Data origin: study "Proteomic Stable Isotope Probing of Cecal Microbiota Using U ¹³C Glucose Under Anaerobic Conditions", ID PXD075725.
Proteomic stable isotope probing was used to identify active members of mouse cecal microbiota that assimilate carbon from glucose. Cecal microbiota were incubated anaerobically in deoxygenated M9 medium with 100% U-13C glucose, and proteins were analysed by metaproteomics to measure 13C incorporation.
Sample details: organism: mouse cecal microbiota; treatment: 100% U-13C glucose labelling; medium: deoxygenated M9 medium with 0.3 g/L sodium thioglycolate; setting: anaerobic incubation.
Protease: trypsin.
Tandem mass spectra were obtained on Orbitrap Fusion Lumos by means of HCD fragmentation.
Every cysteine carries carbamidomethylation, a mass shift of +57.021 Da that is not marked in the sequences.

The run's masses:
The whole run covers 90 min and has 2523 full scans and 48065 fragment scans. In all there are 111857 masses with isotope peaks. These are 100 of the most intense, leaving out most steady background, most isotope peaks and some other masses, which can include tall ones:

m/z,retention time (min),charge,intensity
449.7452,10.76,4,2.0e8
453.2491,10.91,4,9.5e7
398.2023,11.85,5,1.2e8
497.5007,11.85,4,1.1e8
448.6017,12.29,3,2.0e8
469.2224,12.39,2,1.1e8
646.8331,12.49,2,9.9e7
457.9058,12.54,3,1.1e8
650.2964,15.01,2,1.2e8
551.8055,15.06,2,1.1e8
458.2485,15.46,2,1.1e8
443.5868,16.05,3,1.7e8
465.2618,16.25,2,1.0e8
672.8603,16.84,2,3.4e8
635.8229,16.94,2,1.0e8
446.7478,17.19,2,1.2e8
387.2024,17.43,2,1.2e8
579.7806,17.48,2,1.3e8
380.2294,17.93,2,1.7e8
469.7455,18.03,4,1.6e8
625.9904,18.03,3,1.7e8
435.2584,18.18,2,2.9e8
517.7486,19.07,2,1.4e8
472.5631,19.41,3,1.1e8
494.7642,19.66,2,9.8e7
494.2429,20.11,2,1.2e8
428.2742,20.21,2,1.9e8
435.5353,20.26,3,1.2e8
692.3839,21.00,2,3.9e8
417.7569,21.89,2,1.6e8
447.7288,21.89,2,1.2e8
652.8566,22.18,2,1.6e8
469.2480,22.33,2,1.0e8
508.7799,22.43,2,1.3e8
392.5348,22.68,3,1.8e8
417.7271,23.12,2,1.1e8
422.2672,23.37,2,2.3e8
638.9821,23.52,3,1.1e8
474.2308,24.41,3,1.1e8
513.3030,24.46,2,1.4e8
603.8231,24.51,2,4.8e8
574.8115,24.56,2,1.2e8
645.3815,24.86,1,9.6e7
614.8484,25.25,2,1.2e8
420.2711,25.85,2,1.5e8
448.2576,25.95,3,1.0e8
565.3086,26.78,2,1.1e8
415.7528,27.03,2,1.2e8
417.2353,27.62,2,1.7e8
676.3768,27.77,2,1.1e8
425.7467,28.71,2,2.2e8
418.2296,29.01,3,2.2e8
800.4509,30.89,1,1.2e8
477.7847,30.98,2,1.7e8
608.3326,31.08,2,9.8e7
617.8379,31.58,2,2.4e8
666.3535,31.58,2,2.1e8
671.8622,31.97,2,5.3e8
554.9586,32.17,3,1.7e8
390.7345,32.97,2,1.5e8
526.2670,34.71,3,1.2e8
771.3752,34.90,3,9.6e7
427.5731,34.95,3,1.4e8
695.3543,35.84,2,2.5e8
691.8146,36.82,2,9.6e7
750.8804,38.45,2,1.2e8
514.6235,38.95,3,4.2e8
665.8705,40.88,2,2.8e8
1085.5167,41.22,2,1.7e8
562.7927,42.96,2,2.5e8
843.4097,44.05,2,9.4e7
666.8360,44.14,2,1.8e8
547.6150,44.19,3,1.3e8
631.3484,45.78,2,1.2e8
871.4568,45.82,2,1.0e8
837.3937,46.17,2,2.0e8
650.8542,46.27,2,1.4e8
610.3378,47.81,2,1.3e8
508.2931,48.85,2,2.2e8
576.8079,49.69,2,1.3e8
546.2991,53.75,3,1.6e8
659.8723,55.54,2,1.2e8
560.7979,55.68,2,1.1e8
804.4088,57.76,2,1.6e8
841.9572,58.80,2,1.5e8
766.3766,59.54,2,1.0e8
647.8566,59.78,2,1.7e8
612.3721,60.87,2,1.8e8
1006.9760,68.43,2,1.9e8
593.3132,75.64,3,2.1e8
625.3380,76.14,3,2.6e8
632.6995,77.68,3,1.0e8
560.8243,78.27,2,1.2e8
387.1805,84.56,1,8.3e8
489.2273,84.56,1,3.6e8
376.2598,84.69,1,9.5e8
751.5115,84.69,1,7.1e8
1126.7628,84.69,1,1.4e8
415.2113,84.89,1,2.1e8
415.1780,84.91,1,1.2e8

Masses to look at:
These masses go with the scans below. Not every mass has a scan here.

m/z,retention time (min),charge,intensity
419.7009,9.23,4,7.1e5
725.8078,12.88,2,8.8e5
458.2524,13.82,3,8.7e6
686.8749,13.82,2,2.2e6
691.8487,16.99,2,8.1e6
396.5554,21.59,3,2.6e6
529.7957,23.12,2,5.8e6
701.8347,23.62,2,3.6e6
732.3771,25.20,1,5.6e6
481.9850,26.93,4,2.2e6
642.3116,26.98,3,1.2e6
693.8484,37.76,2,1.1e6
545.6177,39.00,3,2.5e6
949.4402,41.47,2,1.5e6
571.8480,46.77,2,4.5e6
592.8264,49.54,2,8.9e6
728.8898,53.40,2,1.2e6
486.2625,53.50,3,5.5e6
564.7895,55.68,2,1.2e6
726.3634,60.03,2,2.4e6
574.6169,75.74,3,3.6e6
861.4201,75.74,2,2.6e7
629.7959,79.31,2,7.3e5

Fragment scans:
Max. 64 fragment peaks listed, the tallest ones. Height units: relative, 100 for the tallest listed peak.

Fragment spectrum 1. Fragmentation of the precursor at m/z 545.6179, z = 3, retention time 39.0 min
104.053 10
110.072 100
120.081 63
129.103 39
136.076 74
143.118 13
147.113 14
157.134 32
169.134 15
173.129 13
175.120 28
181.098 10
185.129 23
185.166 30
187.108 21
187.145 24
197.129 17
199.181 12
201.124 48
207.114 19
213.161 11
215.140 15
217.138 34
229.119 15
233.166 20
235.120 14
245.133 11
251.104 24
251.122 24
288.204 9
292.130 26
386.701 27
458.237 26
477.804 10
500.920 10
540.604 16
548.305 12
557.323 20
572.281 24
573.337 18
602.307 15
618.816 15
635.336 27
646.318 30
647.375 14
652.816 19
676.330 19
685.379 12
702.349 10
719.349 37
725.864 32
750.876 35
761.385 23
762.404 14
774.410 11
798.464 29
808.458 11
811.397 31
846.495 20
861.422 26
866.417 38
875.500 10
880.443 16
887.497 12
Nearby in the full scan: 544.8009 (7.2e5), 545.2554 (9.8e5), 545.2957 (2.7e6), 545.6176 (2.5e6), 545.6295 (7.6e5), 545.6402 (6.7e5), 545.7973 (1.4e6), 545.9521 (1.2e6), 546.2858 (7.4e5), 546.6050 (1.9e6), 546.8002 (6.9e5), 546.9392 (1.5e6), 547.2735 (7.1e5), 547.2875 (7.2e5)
Matched peaks:
| m/z | ion |
|---|---|
| 147.113 | y1 |
| 774.410 | y6 |
| 887.497 | y7 |
| 618.816 | y10²⁺ |
| 676.330 | y11²⁺ |
| 725.864 | y12²⁺ |
| 761.385 | y13²⁺ |
| 185.129 | b2 |
| 129.103 | y1-H2O |
| 157.134 | a2 |
| 136.076 | imm Y |
Hits:
1. IAVDGYELDEVQRK (high)
Another precursor seems to contribute: HPVIGMHFFNPADR/3 at m/z 546.61, with y1 175.120, b2 235.120, y4 458.237, y5 572.281, b6 635.336, y6 719.349, y7 866.417

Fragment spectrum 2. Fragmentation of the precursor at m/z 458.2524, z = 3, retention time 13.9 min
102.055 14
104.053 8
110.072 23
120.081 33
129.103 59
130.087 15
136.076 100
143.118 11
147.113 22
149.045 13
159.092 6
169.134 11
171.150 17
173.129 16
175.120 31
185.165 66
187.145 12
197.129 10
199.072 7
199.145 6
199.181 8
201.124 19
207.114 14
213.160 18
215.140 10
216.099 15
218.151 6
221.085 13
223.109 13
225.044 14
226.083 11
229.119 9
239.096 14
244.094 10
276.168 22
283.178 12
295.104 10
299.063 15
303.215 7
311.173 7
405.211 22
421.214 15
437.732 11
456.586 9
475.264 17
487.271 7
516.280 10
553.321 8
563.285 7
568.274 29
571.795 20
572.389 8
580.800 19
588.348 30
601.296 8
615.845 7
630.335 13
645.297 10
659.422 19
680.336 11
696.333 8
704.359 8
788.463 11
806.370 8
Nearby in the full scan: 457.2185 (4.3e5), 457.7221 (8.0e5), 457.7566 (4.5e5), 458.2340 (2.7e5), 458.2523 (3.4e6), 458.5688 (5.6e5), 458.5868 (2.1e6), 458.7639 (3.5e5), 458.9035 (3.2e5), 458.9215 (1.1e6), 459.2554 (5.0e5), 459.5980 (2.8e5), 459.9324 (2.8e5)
Matched peaks:
| m/z | ion |
|---|---|
| 175.120 | y1 |
| 303.215 | y2 |
| 572.389 | y5 |
| 659.422 | y6 |
| 788.463 | y7 |
| 516.280 | y9²⁺ |
| 580.800 | y10²⁺ |
| 630.335 | y11²⁺ |
| 213.160 | b2 |
| 571.795 | y10-H2O²⁺ |
| 185.165 | a2 |
| 102.055 | imm E |
Hits:
1. IVENEESGLVKR (high)

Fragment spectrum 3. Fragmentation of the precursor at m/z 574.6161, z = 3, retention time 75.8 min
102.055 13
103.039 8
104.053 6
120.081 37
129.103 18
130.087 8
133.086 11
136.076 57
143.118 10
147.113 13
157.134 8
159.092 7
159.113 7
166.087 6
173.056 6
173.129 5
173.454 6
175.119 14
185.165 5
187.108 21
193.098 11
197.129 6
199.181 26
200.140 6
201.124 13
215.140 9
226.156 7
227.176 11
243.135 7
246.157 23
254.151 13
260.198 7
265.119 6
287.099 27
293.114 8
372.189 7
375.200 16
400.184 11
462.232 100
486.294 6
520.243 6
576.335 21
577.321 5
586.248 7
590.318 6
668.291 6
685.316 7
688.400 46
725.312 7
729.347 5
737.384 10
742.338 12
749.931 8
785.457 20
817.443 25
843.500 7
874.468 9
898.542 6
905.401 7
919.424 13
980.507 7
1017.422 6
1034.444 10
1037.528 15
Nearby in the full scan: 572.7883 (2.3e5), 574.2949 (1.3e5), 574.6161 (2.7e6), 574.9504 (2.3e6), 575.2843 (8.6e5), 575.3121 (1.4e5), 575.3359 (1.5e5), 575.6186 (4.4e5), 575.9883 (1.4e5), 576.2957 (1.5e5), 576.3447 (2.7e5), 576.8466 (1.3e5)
Matched peaks:
| m/z | ion |
|---|---|
| 175.119 | y1 |
| 246.157 | y2 |
| 375.200 | y3 |
| 462.232 | y4 |
| 688.400 | y6 |
| 817.443 | y7 |
| 980.507 | y8 |
| 1037.528 | y9 |
| 173.056 | b2 |
| 287.099 | b3 |
| 400.184 | b4 |
| 586.248 | b6 |
| 685.316 | b7 |
| 742.338 | b8 |
| 905.401 | b9 |
| 1034.444 | b10 |
| 668.291 | b7-NH3 |
| 725.312 | b8-NH3 |
| 1017.422 | b10-NH3 |
| 372.189 | a4 |
| 173.129 | IS-CO internal |
| 199.181 | LI-CO internal |
| 201.124 | IS internal |
| 215.140 | EL-CO internal |
| 227.176 | LI internal |
| 243.135 | EL internal |
| 265.119 | YE-CO internal |
| 293.114 | YE internal |
| 102.055 | imm E |
| 136.076 | imm Y |
Hits:
1. DGNIADVGYELISEAR (high)

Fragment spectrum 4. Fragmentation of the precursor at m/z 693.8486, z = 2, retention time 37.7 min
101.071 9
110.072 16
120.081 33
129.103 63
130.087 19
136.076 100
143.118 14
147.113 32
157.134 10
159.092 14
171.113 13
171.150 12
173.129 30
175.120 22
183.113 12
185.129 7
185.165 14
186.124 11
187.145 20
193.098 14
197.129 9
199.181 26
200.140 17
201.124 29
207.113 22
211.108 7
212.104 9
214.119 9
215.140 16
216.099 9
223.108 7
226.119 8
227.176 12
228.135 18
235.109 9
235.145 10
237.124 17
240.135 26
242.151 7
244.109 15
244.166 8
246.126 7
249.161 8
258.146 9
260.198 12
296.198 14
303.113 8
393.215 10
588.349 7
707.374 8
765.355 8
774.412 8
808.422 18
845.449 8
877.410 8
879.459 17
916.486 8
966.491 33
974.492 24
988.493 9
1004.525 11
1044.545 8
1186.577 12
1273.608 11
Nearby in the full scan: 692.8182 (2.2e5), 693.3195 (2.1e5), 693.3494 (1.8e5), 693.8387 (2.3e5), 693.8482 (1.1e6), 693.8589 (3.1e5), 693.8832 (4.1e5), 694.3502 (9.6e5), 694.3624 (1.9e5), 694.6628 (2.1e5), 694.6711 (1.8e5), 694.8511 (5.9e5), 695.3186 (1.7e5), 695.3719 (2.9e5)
Matched peaks:
| m/z | ion |
|---|---|
| 147.113 | y1 |
| 260.198 | y2 |
| 707.374 | y6 |
| 808.422 | y7 |
| 879.459 | y8 |
| 966.491 | y9 |
| 1186.577 | y11 |
| 1273.608 | y12 |
| 201.124 | b2 |
| 258.146 | b3 |
| 129.103 | y1-H2O |
| 130.087 | y1-NH3 |
| 183.113 | b2-H2O |
| 240.135 | b3-H2O |
| 173.129 | a2 |
| 120.081 | imm F |
| 136.076 | imm Y |
Hits:
1. ISGYSATNGFEIK (high)

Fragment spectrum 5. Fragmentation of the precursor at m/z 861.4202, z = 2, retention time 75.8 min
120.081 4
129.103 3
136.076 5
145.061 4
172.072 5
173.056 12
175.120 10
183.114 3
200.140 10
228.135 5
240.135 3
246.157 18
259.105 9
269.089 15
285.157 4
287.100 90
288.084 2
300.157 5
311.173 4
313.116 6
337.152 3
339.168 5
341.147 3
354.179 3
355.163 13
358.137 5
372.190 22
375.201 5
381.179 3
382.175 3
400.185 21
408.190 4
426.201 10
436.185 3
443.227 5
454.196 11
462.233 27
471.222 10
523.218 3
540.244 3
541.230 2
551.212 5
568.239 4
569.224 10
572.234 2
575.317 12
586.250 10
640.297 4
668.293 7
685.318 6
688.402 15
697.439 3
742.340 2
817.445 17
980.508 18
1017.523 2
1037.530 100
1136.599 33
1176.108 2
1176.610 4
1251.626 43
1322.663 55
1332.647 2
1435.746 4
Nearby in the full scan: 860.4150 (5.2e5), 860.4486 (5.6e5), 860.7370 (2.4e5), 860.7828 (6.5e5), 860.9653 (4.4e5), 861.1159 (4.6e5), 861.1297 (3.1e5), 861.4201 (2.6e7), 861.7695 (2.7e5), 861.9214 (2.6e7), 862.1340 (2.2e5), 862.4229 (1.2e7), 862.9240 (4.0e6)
The same neutral mass as scan 3, in a different charge state and at about the same time. Shared peaks include that scan's y1, y2, y3, y4, y6, y7, y8 and y9.
Matched peaks:
| m/z | ion |
|---|---|
| 175.120 | y1 |
| 246.157 | y2 |
| 375.201 | y3 |
| 462.233 | y4 |
| 575.317 | y5 |
| 688.402 | y6 |
| 817.445 | y7 |
| 980.508 | y8 |
| 1037.530 | y9 |
| 1136.599 | y10 |
| 1251.626 | y11 |
| 1322.663 | y12 |
| 1435.746 | y13 |
| 173.056 | b2 |
| 287.100 | b3 |
| 400.185 | b4 |
| 471.222 | b5 |
| 586.250 | b6 |
| 685.318 | b7 |
| 742.340 | b8 |
| 269.089 | b3-H2O |
| 382.175 | b4-H2O |
| 454.196 | b5-NH3 |
| 568.239 | b6-H2O |
| 569.224 | b6-NH3 |
| 668.293 | b7-NH3 |
| 145.061 | a2 |
| 259.105 | a3 |
| 372.190 | a4 |
| 443.227 | a5 |
| 172.072 | GN internal |
| 200.140 | NI-CO internal |
| 228.135 | NI internal |
| 285.157 | GNI internal |
| 300.157 | IAD internal |
| 136.076 | imm Y |
Hits:
1. DGNIADVGYELISEAR (high)

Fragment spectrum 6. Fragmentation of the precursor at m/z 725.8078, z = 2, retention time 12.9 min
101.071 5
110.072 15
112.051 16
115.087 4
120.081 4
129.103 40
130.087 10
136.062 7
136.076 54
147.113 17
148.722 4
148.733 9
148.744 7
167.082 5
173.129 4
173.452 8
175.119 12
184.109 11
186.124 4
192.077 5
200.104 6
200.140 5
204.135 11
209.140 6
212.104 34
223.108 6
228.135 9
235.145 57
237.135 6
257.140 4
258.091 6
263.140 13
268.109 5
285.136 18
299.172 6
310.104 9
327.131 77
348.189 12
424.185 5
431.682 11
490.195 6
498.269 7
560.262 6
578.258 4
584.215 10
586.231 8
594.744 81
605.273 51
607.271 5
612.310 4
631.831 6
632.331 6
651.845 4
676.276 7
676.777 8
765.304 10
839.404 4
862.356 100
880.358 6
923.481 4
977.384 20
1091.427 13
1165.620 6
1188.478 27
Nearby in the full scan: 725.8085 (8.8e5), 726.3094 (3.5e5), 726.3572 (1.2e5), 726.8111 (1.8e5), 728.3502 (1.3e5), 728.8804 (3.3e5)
Matched peaks:
| m/z | ion |
|---|---|
| 147.113 | y1 |
| 204.135 | y2 |
| 348.189 | y4 |
| 605.273 | y6 |
| 765.304 | y7 |
| 862.356 | y8 |
| 431.682 | y8²⁺ |
| 977.384 | y9 |
| 1091.427 | y10 |
| 1188.478 | y11 |
| 594.744 | y11²⁺ |
| 676.276 | y12²⁺ |
| 263.140 | b2 |
| 129.103 | y1-H2O |
| 130.087 | y1-NH3 |
| 186.124 | y2-H2O |
| 586.231 | y11-NH3²⁺ |
| 235.145 | a2 |
| 184.109 | PN-CO internal |
| 212.104 | PN internal |
| 258.091 | PC internal |
| 327.131 | PND internal |
| 424.185 | PNDP internal |
| 490.195 | YPND internal |
| 584.215 | PNDPC internal |
| 136.076 | imm Y |
| 676.777 | y12²⁺ isotope |
Hits:
1. VYPNDPCPCGSGK (high)

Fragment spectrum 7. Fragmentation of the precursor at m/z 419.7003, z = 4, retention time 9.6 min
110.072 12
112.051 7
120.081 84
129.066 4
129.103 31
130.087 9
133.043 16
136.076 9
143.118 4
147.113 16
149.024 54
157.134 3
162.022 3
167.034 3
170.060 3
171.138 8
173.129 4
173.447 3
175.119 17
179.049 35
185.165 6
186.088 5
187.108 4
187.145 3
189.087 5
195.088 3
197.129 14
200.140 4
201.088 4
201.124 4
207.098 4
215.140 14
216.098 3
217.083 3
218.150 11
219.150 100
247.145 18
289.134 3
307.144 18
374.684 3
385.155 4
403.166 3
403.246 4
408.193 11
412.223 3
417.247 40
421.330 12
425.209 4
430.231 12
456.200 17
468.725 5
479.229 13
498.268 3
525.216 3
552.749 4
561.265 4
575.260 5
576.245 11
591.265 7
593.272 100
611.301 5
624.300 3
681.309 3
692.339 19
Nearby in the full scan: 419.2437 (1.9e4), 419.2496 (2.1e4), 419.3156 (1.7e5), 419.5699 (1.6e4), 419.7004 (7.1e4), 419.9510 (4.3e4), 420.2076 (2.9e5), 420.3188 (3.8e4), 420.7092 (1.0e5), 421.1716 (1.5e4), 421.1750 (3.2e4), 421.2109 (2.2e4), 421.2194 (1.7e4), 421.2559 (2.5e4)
Matched peaks:
| m/z | ion |
|---|---|
| 175.119 | y1 |
| 611.301 | y5 |
| 374.684 | y6²⁺ |
| 425.209 | y7²⁺ |
| 468.725 | y8²⁺ |
| 561.265 | y10²⁺ |
| 195.088 | b2 |
| 456.200 | b5 |
| 552.749 | b12-H2O²⁺ |
| 110.072 | imm H |
| 120.081 | imm F |
Hits:
1. HGFGGVGQSTHGQHNR (high)

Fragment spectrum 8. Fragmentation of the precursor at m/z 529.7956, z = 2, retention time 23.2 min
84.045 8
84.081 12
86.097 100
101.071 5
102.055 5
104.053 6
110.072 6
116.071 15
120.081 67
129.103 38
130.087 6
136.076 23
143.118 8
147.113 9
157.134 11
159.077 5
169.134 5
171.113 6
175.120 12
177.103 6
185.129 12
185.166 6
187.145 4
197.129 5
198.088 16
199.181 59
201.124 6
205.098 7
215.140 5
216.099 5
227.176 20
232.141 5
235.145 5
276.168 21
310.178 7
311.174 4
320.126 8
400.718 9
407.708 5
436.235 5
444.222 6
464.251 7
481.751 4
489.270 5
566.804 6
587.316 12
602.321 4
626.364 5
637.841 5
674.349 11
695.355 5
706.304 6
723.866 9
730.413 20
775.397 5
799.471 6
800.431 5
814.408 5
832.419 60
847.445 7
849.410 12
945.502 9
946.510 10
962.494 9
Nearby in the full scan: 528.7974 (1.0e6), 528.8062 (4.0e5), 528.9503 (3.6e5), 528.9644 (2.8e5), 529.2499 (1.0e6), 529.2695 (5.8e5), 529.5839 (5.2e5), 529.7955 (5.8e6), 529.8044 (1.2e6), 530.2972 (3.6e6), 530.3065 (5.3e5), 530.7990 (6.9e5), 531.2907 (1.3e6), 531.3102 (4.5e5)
Matched peaks:
| m/z | ion |
|---|---|
| 175.120 | y1 |
| 674.349 | y6 |
| 775.397 | y7 |
| 832.419 | y8 |
| 945.502 | y9 |
| 227.176 | b2 |
| 814.408 | y8-H2O |
| 407.708 | y8-H2O²⁺ |
| 464.251 | y9-H2O²⁺ |
| 199.181 | a2 |
| 198.088 | GTG-H2O internal |
| 216.099 | GTG internal |
| 84.045 | imm E-H2O |
| 86.097 | imm L/I |
| 102.055 | imm E |
| 946.510 | y9 isotope |
Hits:
1. ILGTGEELAR (high)

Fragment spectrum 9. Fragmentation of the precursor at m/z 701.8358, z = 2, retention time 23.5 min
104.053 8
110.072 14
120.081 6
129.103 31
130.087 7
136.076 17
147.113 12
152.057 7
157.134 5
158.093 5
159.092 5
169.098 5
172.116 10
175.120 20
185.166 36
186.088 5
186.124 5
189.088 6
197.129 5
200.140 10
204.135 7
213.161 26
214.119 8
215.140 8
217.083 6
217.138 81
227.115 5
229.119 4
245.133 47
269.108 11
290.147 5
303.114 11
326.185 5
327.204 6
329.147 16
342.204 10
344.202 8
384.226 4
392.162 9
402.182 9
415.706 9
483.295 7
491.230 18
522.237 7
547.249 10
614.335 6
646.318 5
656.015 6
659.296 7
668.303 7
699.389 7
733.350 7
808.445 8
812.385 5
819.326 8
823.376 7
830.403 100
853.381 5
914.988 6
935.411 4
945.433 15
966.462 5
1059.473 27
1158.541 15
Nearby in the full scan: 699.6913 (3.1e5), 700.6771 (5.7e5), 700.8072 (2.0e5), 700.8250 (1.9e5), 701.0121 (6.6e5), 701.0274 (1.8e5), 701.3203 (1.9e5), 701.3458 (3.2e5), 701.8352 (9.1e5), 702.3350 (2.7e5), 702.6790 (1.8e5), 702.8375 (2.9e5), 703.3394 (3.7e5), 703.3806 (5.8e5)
Matched peaks:
| m/z | ion |
|---|---|
| 175.120 | y1 |
| 290.147 | y2 |
| 547.249 | y4 |
| 646.318 | y5 |
| 733.350 | y6 |
| 830.403 | y7 |
| 415.706 | y7²⁺ |
| 945.433 | y8 |
| 1059.473 | y9 |
| 1158.541 | y10 |
| 245.133 | b2 |
| 344.202 | b3 |
| 158.093 | y1-NH3 |
| 812.385 | y7-H2O |
| 217.138 | a2 |
| 185.166 | LV-CO internal |
| 186.124 | VN-CO internal |
| 213.161 | LV internal |
| 214.119 | VN internal |
| 327.204 | LVN internal |
| 329.147 | VND internal |
| 104.053 | imm M |
Hits:
1. MLVNDPSVQEDR (high)

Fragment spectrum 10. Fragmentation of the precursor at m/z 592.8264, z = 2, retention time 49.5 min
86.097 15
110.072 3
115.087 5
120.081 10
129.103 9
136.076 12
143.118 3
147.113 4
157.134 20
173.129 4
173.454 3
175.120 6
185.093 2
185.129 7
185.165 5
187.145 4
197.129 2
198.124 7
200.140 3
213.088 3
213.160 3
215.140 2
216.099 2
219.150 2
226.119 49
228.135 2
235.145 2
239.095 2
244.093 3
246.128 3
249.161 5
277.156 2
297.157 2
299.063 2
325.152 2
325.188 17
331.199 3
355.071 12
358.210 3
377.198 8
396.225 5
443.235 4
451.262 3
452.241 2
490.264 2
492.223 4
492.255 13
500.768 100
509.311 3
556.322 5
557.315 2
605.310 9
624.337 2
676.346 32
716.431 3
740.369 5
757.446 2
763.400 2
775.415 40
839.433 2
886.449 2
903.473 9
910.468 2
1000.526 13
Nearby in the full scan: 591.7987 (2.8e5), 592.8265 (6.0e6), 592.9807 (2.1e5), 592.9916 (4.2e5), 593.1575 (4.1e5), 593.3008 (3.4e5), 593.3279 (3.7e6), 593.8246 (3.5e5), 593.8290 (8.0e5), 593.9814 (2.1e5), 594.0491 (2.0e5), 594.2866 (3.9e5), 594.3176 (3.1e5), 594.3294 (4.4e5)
Matched peaks:
| m/z | ion |
|---|---|
| 175.120 | y1 |
| 377.198 | y3 |
| 492.223 | y4 |
| 605.310 | y5 |
| 676.346 | y6 |
| 775.415 | y7 |
| 903.473 | y8 |
| 452.241 | y8²⁺ |
| 1000.526 | y9 |
| 500.768 | y9²⁺ |
| 557.315 | y10²⁺ |
| 185.129 | b2 |
| 509.311 | b5 |
| 886.449 | y8-NH3 |
| 443.235 | y8-H2O²⁺ |
| 492.255 | y9-NH3²⁺ |
| 157.134 | a2 |
| 198.124 | PQ-CO internal |
| 200.140 | QV-CO internal |
| 226.119 | PQ internal |
| 228.135 | QV internal |
| 325.188 | PQV internal |
| 396.225 | PQVA internal |
| 624.337 | PQVALD internal |
| 86.097 | imm L/I |
Hits:
1. ALPQVALDAMR (high)

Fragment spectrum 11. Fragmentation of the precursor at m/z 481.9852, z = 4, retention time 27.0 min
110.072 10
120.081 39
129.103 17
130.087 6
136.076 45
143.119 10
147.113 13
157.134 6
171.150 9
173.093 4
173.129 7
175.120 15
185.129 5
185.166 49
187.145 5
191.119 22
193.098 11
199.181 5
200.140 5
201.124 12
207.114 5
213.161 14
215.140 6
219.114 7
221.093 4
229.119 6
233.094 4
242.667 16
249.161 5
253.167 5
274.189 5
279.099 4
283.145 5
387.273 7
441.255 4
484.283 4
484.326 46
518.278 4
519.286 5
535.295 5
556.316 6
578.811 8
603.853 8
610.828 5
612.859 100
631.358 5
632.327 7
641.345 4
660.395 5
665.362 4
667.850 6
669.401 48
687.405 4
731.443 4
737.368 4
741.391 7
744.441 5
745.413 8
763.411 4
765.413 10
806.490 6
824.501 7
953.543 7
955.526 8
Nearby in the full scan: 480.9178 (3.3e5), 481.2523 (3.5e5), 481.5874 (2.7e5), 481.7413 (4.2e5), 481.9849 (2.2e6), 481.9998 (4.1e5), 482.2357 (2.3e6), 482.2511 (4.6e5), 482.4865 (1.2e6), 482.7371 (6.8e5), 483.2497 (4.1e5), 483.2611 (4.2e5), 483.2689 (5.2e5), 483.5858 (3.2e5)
Matched peaks:
| m/z | ion |
|---|---|
| 147.113 | y1 |
| 518.278 | y4 |
| 631.358 | y5 |
| 744.441 | y6 |
| 441.255 | y7²⁺ |
| 535.295 | y9²⁺ |
| 578.811 | y10²⁺ |
| 219.114 | b2 |
| 129.103 | y1-H2O |
| 130.087 | y1-NH3 |
| 191.119 | a2 |
| 110.072 | imm H |
| 120.081 | imm F |
| 136.076 | imm Y |
Hits:
1. AFYDSNASTSHIIYAHK (high)

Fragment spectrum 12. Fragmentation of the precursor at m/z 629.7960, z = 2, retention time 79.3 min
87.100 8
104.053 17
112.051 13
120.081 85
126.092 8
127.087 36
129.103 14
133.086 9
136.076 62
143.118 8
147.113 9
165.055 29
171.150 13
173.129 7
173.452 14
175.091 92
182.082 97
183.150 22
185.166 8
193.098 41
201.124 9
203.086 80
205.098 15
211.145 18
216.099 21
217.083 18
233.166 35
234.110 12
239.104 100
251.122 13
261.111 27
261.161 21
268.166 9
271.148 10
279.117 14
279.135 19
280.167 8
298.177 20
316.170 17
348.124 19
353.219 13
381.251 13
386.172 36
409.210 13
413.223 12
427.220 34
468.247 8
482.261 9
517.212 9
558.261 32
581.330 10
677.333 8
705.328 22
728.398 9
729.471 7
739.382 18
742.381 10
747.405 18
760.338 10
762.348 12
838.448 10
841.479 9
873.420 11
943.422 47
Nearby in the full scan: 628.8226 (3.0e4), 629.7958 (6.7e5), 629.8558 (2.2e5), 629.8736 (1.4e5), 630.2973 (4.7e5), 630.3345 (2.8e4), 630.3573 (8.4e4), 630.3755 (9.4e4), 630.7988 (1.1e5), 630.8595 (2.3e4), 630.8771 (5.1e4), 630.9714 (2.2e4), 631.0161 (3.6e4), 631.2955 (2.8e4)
Matched peaks:
| m/z | ion |
|---|---|
| 182.082 | y1 |
| 239.104 | y2 |
| 386.172 | y3 |
| 517.212 | y4 |
| 943.422 | y8 |
| 203.086 | b2 |
| 316.170 | b3 |
| 413.223 | b4 |
| 742.381 | b7 |
| 873.420 | b8 |
| 175.091 | a2 |
| 173.129 | LS-CO internal |
| 183.150 | IP-CO internal |
| 201.124 | LS internal |
| 205.098 | FG internal |
| 211.145 | IP internal |
| 217.083 | SE internal |
| 251.122 | MF-CO internal |
| 279.117 | MF internal |
| 280.167 | PLS-H2O internal |
| 298.177 | PLS internal |
| 348.124 | SEM internal |
| 427.220 | PLSE internal |
| 558.261 | PLSEM internal |
| 705.328 | PLSEMF internal |
| 104.053 | imm M |
| 120.081 | imm F |
| 136.076 | imm Y |
Hits:
1. AMIPLSEMFGY (high)

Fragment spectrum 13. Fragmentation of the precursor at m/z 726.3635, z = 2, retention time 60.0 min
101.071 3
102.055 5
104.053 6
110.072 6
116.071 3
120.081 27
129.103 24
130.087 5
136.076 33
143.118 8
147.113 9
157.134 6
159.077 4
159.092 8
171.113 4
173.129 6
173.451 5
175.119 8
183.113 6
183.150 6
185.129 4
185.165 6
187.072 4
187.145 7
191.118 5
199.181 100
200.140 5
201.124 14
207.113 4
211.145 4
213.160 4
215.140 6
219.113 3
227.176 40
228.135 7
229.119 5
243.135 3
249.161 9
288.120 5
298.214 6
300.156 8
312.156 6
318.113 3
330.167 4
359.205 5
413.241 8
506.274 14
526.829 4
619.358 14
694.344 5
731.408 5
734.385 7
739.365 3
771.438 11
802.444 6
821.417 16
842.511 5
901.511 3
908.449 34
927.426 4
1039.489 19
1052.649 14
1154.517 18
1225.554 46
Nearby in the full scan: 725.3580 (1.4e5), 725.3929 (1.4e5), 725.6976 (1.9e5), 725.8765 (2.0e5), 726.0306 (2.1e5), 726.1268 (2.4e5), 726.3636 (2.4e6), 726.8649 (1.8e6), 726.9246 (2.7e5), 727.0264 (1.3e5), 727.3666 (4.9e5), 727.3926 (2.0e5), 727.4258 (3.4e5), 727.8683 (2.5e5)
Matched peaks:
| m/z | ion |
|---|---|
| 116.071 | y1 |
| 359.205 | y3 |
| 506.274 | y4 |
| 619.358 | y5 |
| 734.385 | y6 |
| 821.417 | y7 |
| 908.449 | y8 |
| 1039.489 | y9 |
| 1154.517 | y10 |
| 1225.554 | y11 |
| 227.176 | b2 |
| 298.214 | b3 |
| 413.241 | b4 |
| 199.181 | a2 |
| 157.134 | IA-CO internal |
| 159.077 | AD-CO internal |
| 185.129 | IA internal |
| 187.072 | AD internal |
| 201.124 | DI-CO internal |
| 229.119 | DI internal |
| 300.156 | IAD internal |
| 318.113 | ADM internal |
| 104.053 | imm M |
| 120.081 | imm F |
Hits:
1. LIADMSSDIFSRP (high)

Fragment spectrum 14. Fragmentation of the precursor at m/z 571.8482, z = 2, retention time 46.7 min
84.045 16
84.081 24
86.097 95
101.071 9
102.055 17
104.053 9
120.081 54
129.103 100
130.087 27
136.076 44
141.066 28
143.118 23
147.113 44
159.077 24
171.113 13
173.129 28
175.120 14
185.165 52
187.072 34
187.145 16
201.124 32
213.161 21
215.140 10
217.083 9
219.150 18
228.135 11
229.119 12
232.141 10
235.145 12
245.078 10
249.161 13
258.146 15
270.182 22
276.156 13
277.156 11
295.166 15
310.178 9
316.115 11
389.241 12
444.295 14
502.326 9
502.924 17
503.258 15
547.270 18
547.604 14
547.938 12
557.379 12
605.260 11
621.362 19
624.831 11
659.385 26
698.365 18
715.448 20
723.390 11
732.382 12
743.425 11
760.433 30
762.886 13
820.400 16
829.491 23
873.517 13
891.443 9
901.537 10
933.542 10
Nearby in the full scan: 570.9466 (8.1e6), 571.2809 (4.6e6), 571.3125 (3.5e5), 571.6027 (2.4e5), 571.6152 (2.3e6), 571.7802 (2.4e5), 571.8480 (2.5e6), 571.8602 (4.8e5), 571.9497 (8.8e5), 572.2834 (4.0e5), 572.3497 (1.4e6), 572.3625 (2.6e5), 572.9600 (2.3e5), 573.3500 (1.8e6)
Matched peaks:
| m/z | ion |
|---|---|
| 175.120 | y1 |
| 232.141 | y2 |
| 444.295 | y4 |
| 557.379 | y5 |
| 715.448 | y7 |
| 829.491 | y8 |
| 201.124 | b2 |
| 173.129 | a2 |
| 86.097 | imm L/I |
Hits:
1. LSLNGTIIVGR (fairly high)

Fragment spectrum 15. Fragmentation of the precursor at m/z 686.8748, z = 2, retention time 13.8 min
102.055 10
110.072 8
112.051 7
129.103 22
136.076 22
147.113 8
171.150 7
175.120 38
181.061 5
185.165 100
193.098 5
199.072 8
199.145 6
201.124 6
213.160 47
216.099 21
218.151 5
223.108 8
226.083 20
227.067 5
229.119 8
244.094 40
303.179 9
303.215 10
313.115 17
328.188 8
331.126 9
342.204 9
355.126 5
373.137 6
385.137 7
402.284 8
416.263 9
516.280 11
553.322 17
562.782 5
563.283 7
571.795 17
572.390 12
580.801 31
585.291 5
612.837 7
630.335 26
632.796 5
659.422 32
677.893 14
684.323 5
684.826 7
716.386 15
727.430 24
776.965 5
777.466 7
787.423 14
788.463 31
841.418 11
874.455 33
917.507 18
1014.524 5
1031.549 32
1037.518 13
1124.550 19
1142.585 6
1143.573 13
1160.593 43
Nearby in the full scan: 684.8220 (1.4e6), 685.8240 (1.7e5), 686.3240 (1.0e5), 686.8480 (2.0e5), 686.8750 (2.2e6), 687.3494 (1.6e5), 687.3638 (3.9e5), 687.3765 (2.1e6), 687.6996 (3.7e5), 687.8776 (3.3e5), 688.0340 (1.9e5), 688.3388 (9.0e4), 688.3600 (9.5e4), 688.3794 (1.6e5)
Same neutral mass as scan 2, at another charge and at about the same time. Shared peaks include scan 2's y1, y2, y5, y6, y7, y9²⁺, y10²⁺ and y11²⁺.
Matched peaks:
| m/z | ion |
|---|---|
| 175.120 | y1 |
| 303.215 | y2 |
| 402.284 | y3 |
| 572.390 | y5 |
| 659.422 | y6 |
| 788.463 | y7 |
| 917.507 | y8 |
| 1031.549 | y9 |
| 516.280 | y9²⁺ |
| 1160.593 | y10 |
| 580.801 | y10²⁺ |
| 630.335 | y11²⁺ |
| 213.160 | b2 |
| 342.204 | b3 |
| 585.291 | b5 |
| 1014.524 | y9-NH3 |
| 1142.585 | y10-H2O |
| 1143.573 | y10-NH3 |
| 571.795 | y10-H2O²⁺ |
| 185.165 | a2 |
| 201.124 | VE-CO internal |
| 216.099 | EN-CO internal |
| 226.083 | EN-H2O internal |
| 229.119 | VE internal |
| 244.094 | EN internal |
| 355.126 | ENE-H2O internal |
| 373.137 | ENE internal |
| 102.055 | imm E |
Hits:
1. IVENEESGLVKR (high)

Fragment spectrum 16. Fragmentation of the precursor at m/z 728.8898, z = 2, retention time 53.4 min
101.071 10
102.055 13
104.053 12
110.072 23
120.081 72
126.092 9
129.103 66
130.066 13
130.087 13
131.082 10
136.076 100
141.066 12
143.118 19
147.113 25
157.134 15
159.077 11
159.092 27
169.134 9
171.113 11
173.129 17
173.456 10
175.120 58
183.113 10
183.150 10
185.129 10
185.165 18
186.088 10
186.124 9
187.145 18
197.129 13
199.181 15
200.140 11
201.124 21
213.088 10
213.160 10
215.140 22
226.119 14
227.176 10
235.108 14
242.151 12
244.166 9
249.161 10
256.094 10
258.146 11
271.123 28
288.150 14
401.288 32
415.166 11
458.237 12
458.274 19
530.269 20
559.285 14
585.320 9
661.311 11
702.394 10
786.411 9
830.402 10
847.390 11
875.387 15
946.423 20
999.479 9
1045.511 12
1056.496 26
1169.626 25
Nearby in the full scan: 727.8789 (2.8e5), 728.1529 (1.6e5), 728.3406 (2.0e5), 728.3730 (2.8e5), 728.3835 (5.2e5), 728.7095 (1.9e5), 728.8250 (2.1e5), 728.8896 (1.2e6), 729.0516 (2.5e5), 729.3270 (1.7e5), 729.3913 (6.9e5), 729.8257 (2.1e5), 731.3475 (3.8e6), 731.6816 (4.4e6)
Matched peaks:
| m/z | ion |
|---|---|
| 175.120 | y1 |
| 401.288 | y3 |
| 702.394 | y5 |
| 1169.626 | y9 |
| 585.320 | y9²⁺ |
| 288.150 | b2 |
| 1056.496 | b8 |
| 271.123 | b2-NH3 |
| 101.071 | imm Q |
| 102.055 | imm E |
| 104.053 | imm M |
| 159.092 | imm W |
Hits:
1. MRPQLEWDLIR (fairly high)

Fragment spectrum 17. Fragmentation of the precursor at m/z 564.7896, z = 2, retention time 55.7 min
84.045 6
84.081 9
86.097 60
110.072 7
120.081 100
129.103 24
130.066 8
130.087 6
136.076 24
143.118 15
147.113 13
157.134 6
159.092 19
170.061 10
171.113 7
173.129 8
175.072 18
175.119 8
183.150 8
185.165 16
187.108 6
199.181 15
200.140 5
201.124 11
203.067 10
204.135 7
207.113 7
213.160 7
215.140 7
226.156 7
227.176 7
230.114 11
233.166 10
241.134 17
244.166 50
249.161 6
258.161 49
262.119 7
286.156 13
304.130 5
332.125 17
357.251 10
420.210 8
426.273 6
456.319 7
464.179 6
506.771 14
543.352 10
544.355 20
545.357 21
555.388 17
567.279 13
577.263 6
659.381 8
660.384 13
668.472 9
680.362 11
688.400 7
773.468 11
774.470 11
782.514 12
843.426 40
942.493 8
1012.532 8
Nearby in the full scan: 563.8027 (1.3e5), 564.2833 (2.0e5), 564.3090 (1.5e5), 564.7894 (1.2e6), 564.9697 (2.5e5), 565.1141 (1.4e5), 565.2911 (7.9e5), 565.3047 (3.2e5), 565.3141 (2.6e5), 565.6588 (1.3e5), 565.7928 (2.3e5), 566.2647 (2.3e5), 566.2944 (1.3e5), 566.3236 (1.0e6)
Matched peaks:
| m/z | ion |
|---|---|
| 147.113 | y1 |
| 204.135 | y2 |
| 420.210 | y4 |
| 567.279 | y5 |
| 680.362 | y6 |
| 843.426 | y7 |
| 942.493 | y8 |
| 286.156 | b2 |
| 129.103 | y1-H2O |
| 130.087 | y1-NH3 |
| 187.108 | y2-NH3 |
| 258.161 | a2 |
| 84.045 | imm E-H2O |
| 84.081 | imm K-NH3 |
| 86.097 | imm L/I |
| 120.081 | imm F |
| 136.076 | imm Y |
| 159.092 | imm W |
Hits:
1. WVYLFSEGK (high)

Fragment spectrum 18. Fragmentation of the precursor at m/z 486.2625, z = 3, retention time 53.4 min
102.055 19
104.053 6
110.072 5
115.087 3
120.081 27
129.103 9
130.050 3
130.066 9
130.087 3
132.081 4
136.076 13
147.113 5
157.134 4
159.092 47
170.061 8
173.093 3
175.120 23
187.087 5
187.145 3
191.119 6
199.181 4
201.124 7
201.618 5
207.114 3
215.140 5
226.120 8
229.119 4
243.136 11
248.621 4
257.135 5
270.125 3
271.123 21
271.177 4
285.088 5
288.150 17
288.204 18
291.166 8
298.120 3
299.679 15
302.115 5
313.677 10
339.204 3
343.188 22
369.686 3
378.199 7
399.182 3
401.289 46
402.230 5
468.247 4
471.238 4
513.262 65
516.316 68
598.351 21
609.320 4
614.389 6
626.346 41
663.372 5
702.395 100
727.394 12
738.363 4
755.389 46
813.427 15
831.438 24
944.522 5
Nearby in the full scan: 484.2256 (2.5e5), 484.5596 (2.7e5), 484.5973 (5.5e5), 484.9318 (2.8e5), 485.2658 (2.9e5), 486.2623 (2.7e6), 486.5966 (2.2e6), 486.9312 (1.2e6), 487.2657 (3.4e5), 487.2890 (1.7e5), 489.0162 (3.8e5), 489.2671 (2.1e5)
Same neutral mass as scan 16, in a different charge state and at about the same time. Shared peaks include scan 16's b2, y1, y3 and y5.
Matched peaks:
| m/z | ion |
|---|---|
| 175.120 | y1 |
| 288.204 | y2 |
| 401.289 | y3 |
| 516.316 | y4 |
| 702.395 | y5 |
| 831.438 | y6 |
| 944.522 | y7 |
| 663.372 | y10²⁺ |
| 288.150 | b2 |
| 513.262 | b4 |
| 257.135 | b4²⁺ |
| 626.346 | b5 |
| 313.677 | b5²⁺ |
| 755.389 | b6 |
| 378.199 | b6²⁺ |
| 471.238 | b7²⁺ |
| 271.177 | y2-NH3 |
| 343.188 | y5-NH3²⁺ |
| 813.427 | y6-H2O |
| 271.123 | b2-NH3 |
| 248.621 | b4-NH3²⁺ |
| 609.320 | b5-NH3 |
| 738.363 | b6-NH3 |
| 369.686 | b6-NH3²⁺ |
| 598.351 | a5 |
| 727.394 | a6 |
| 201.124 | DL-CO internal |
| 215.140 | LE-CO internal |
| 226.120 | PQ internal |
| 229.119 | DL internal |
| 243.136 | LE internal |
| 302.115 | WD internal |
| 339.204 | PQL internal |
| 468.247 | PQLE internal |
| 102.055 | imm E |
| 104.053 | imm M |
| 159.092 | imm W |
Hits:
1. MRPQLEWDLIR (high)

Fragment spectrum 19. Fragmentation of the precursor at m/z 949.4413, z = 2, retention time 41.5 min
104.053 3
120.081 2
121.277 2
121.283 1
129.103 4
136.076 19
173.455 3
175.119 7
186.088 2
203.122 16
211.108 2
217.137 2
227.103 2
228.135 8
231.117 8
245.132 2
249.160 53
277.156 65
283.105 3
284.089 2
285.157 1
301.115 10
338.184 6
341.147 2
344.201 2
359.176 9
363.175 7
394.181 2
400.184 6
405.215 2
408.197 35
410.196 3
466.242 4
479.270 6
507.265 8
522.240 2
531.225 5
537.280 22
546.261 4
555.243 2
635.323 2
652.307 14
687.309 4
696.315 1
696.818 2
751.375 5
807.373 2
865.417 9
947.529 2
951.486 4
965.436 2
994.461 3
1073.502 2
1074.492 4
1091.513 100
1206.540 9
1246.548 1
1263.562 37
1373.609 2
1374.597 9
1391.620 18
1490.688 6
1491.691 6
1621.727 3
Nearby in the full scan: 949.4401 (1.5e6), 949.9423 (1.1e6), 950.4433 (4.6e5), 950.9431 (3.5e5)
Matched peaks:
| m/z | ion |
|---|---|
| 175.119 | y1 |
| 338.184 | y2 |
| 466.242 | y3 |
| 537.280 | y4 |
| 652.307 | y5 |
| 751.375 | y6 |
| 865.417 | y7 |
| 994.461 | y8 |
| 1091.513 | y9 |
| 546.261 | y9²⁺ |
| 1206.540 | y10 |
| 1263.562 | y11 |
| 1391.620 | y12 |
| 696.315 | y12²⁺ |
| 1490.688 | y13 |
| 1621.727 | y14 |
| 277.156 | b2 |
| 408.197 | b3 |
| 507.265 | b4 |
| 635.323 | b5 |
| 807.373 | b7 |
| 1073.502 | y9-H2O |
| 1074.492 | y9-NH3 |
| 1246.548 | y11-NH3 |
| 1373.609 | y12-H2O |
| 1374.597 | y12-NH3 |
| 687.309 | y12-H2O²⁺ |
| 249.160 | a2 |
| 479.270 | a4 |
| 186.088 | QG internal |
| 203.122 | MV-CO internal |
| 217.137 | IM-CO internal |
| 227.103 | PE internal |
| 228.135 | VQ internal |
| 231.117 | MV internal |
| 245.132 | IM internal |
| 285.157 | VQG internal |
| 301.115 | QGD internal |
| 341.147 | PEN internal |
| 344.201 | IMV internal |
| 359.176 | MVQ internal |
| 400.184 | VQGD internal |
| 555.243 | PENVD internal |
| 104.053 | imm M |
| 136.076 | imm Y |
| 696.818 | y12²⁺ isotope |
| 1491.691 | y13 isotope |
Hits:
1. YIMVQGDPENVDAQYR (high)

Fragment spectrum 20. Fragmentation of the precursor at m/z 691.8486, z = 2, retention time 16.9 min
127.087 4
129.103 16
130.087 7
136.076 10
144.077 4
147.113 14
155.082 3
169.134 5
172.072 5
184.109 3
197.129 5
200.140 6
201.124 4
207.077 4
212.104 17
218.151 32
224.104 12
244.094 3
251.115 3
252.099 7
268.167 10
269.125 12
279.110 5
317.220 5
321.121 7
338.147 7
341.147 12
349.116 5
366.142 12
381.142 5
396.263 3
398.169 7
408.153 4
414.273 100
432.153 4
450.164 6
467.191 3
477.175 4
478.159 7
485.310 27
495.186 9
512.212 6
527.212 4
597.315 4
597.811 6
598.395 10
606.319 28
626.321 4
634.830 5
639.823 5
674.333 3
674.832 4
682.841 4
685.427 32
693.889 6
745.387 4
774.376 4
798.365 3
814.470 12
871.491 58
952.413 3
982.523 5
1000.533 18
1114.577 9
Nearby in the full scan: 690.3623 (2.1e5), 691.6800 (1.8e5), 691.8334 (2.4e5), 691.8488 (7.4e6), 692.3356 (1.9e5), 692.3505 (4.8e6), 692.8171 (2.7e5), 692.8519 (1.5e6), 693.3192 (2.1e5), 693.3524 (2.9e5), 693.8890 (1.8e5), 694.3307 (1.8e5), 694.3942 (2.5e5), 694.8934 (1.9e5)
Matched peaks:
| m/z | ion |
|---|---|
| 147.113 | y1 |
| 218.151 | y2 |
| 317.220 | y3 |
| 414.273 | y4 |
| 485.310 | y5 |
| 598.395 | y6 |
| 685.427 | y7 |
| 814.470 | y8 |
| 871.491 | y9 |
| 1000.533 | y10 |
| 1114.577 | y11 |
| 606.319 | y12²⁺ |
| 634.830 | y13²⁺ |
| 172.072 | b2 |
| 269.125 | b3 |
| 512.212 | b5 |
| 129.103 | y1-H2O |
| 130.087 | y1-NH3 |
| 200.140 | y2-H2O |
| 201.124 | y2-NH3 |
| 396.263 | y4-H2O |
| 982.523 | y10-H2O |
| 597.315 | y12-H2O²⁺ |
| 597.811 | y12-NH3²⁺ |
| 626.321 | y13-NH3²⁺ |
| 251.115 | b3-H2O |
| 252.099 | b3-NH3 |
| 366.142 | b4-NH3 |
| 495.186 | b5-NH3 |
| 952.413 | b10-NH3 |
| 144.077 | a2 |
| 682.841 | prec-H2O²⁺ |
| 127.087 | GP-CO internal |
| 155.082 | GP internal |
| 169.134 | PV-CO internal |
| 184.109 | PN-CO internal |
| 197.129 | PV internal |
| 212.104 | PN internal |
| 244.094 | NE internal |
| 268.167 | APV internal |
| 341.147 | PNE internal |
| 398.169 | GPNE internal |
| 527.212 | PNEGE internal |
Hits:
1. NGPNEGESLAPVAK (high)

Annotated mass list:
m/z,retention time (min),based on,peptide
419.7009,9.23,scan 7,HGFGGVGQSTHGQHNR
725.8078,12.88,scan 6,VYPNDPCPCGSGK
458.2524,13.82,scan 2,IVENEESGLVKR
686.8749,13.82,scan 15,IVENEESGLVKR
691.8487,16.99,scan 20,NGPNEGESLAPVAK
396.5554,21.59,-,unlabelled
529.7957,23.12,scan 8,ILGTGEELAR
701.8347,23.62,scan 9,MLVNDPSVQEDR
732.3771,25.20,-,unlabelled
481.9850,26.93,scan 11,AFYDSNASTSHIIYAHK
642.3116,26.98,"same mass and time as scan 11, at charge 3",AFYDSNASTSHIIYAHK
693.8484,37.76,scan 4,ISGYSATNGFEIK
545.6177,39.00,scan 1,IAVDGYELDEVQRK
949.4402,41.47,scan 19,YIMVQGDPENVDAQYR
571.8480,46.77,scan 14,LSLNGTIIVGR
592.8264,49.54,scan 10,ALPQVALDAMR
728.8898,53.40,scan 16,MRPQLEWDLIR
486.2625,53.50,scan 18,MRPQLEWDLIR
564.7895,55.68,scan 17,WVYLFSEGK
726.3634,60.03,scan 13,LIADMSSDIFSRP
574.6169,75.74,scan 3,DGNIADVGYELISEAR
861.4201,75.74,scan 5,DGNIADVGYELISEAR
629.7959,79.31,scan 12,AMIPLSEMFGY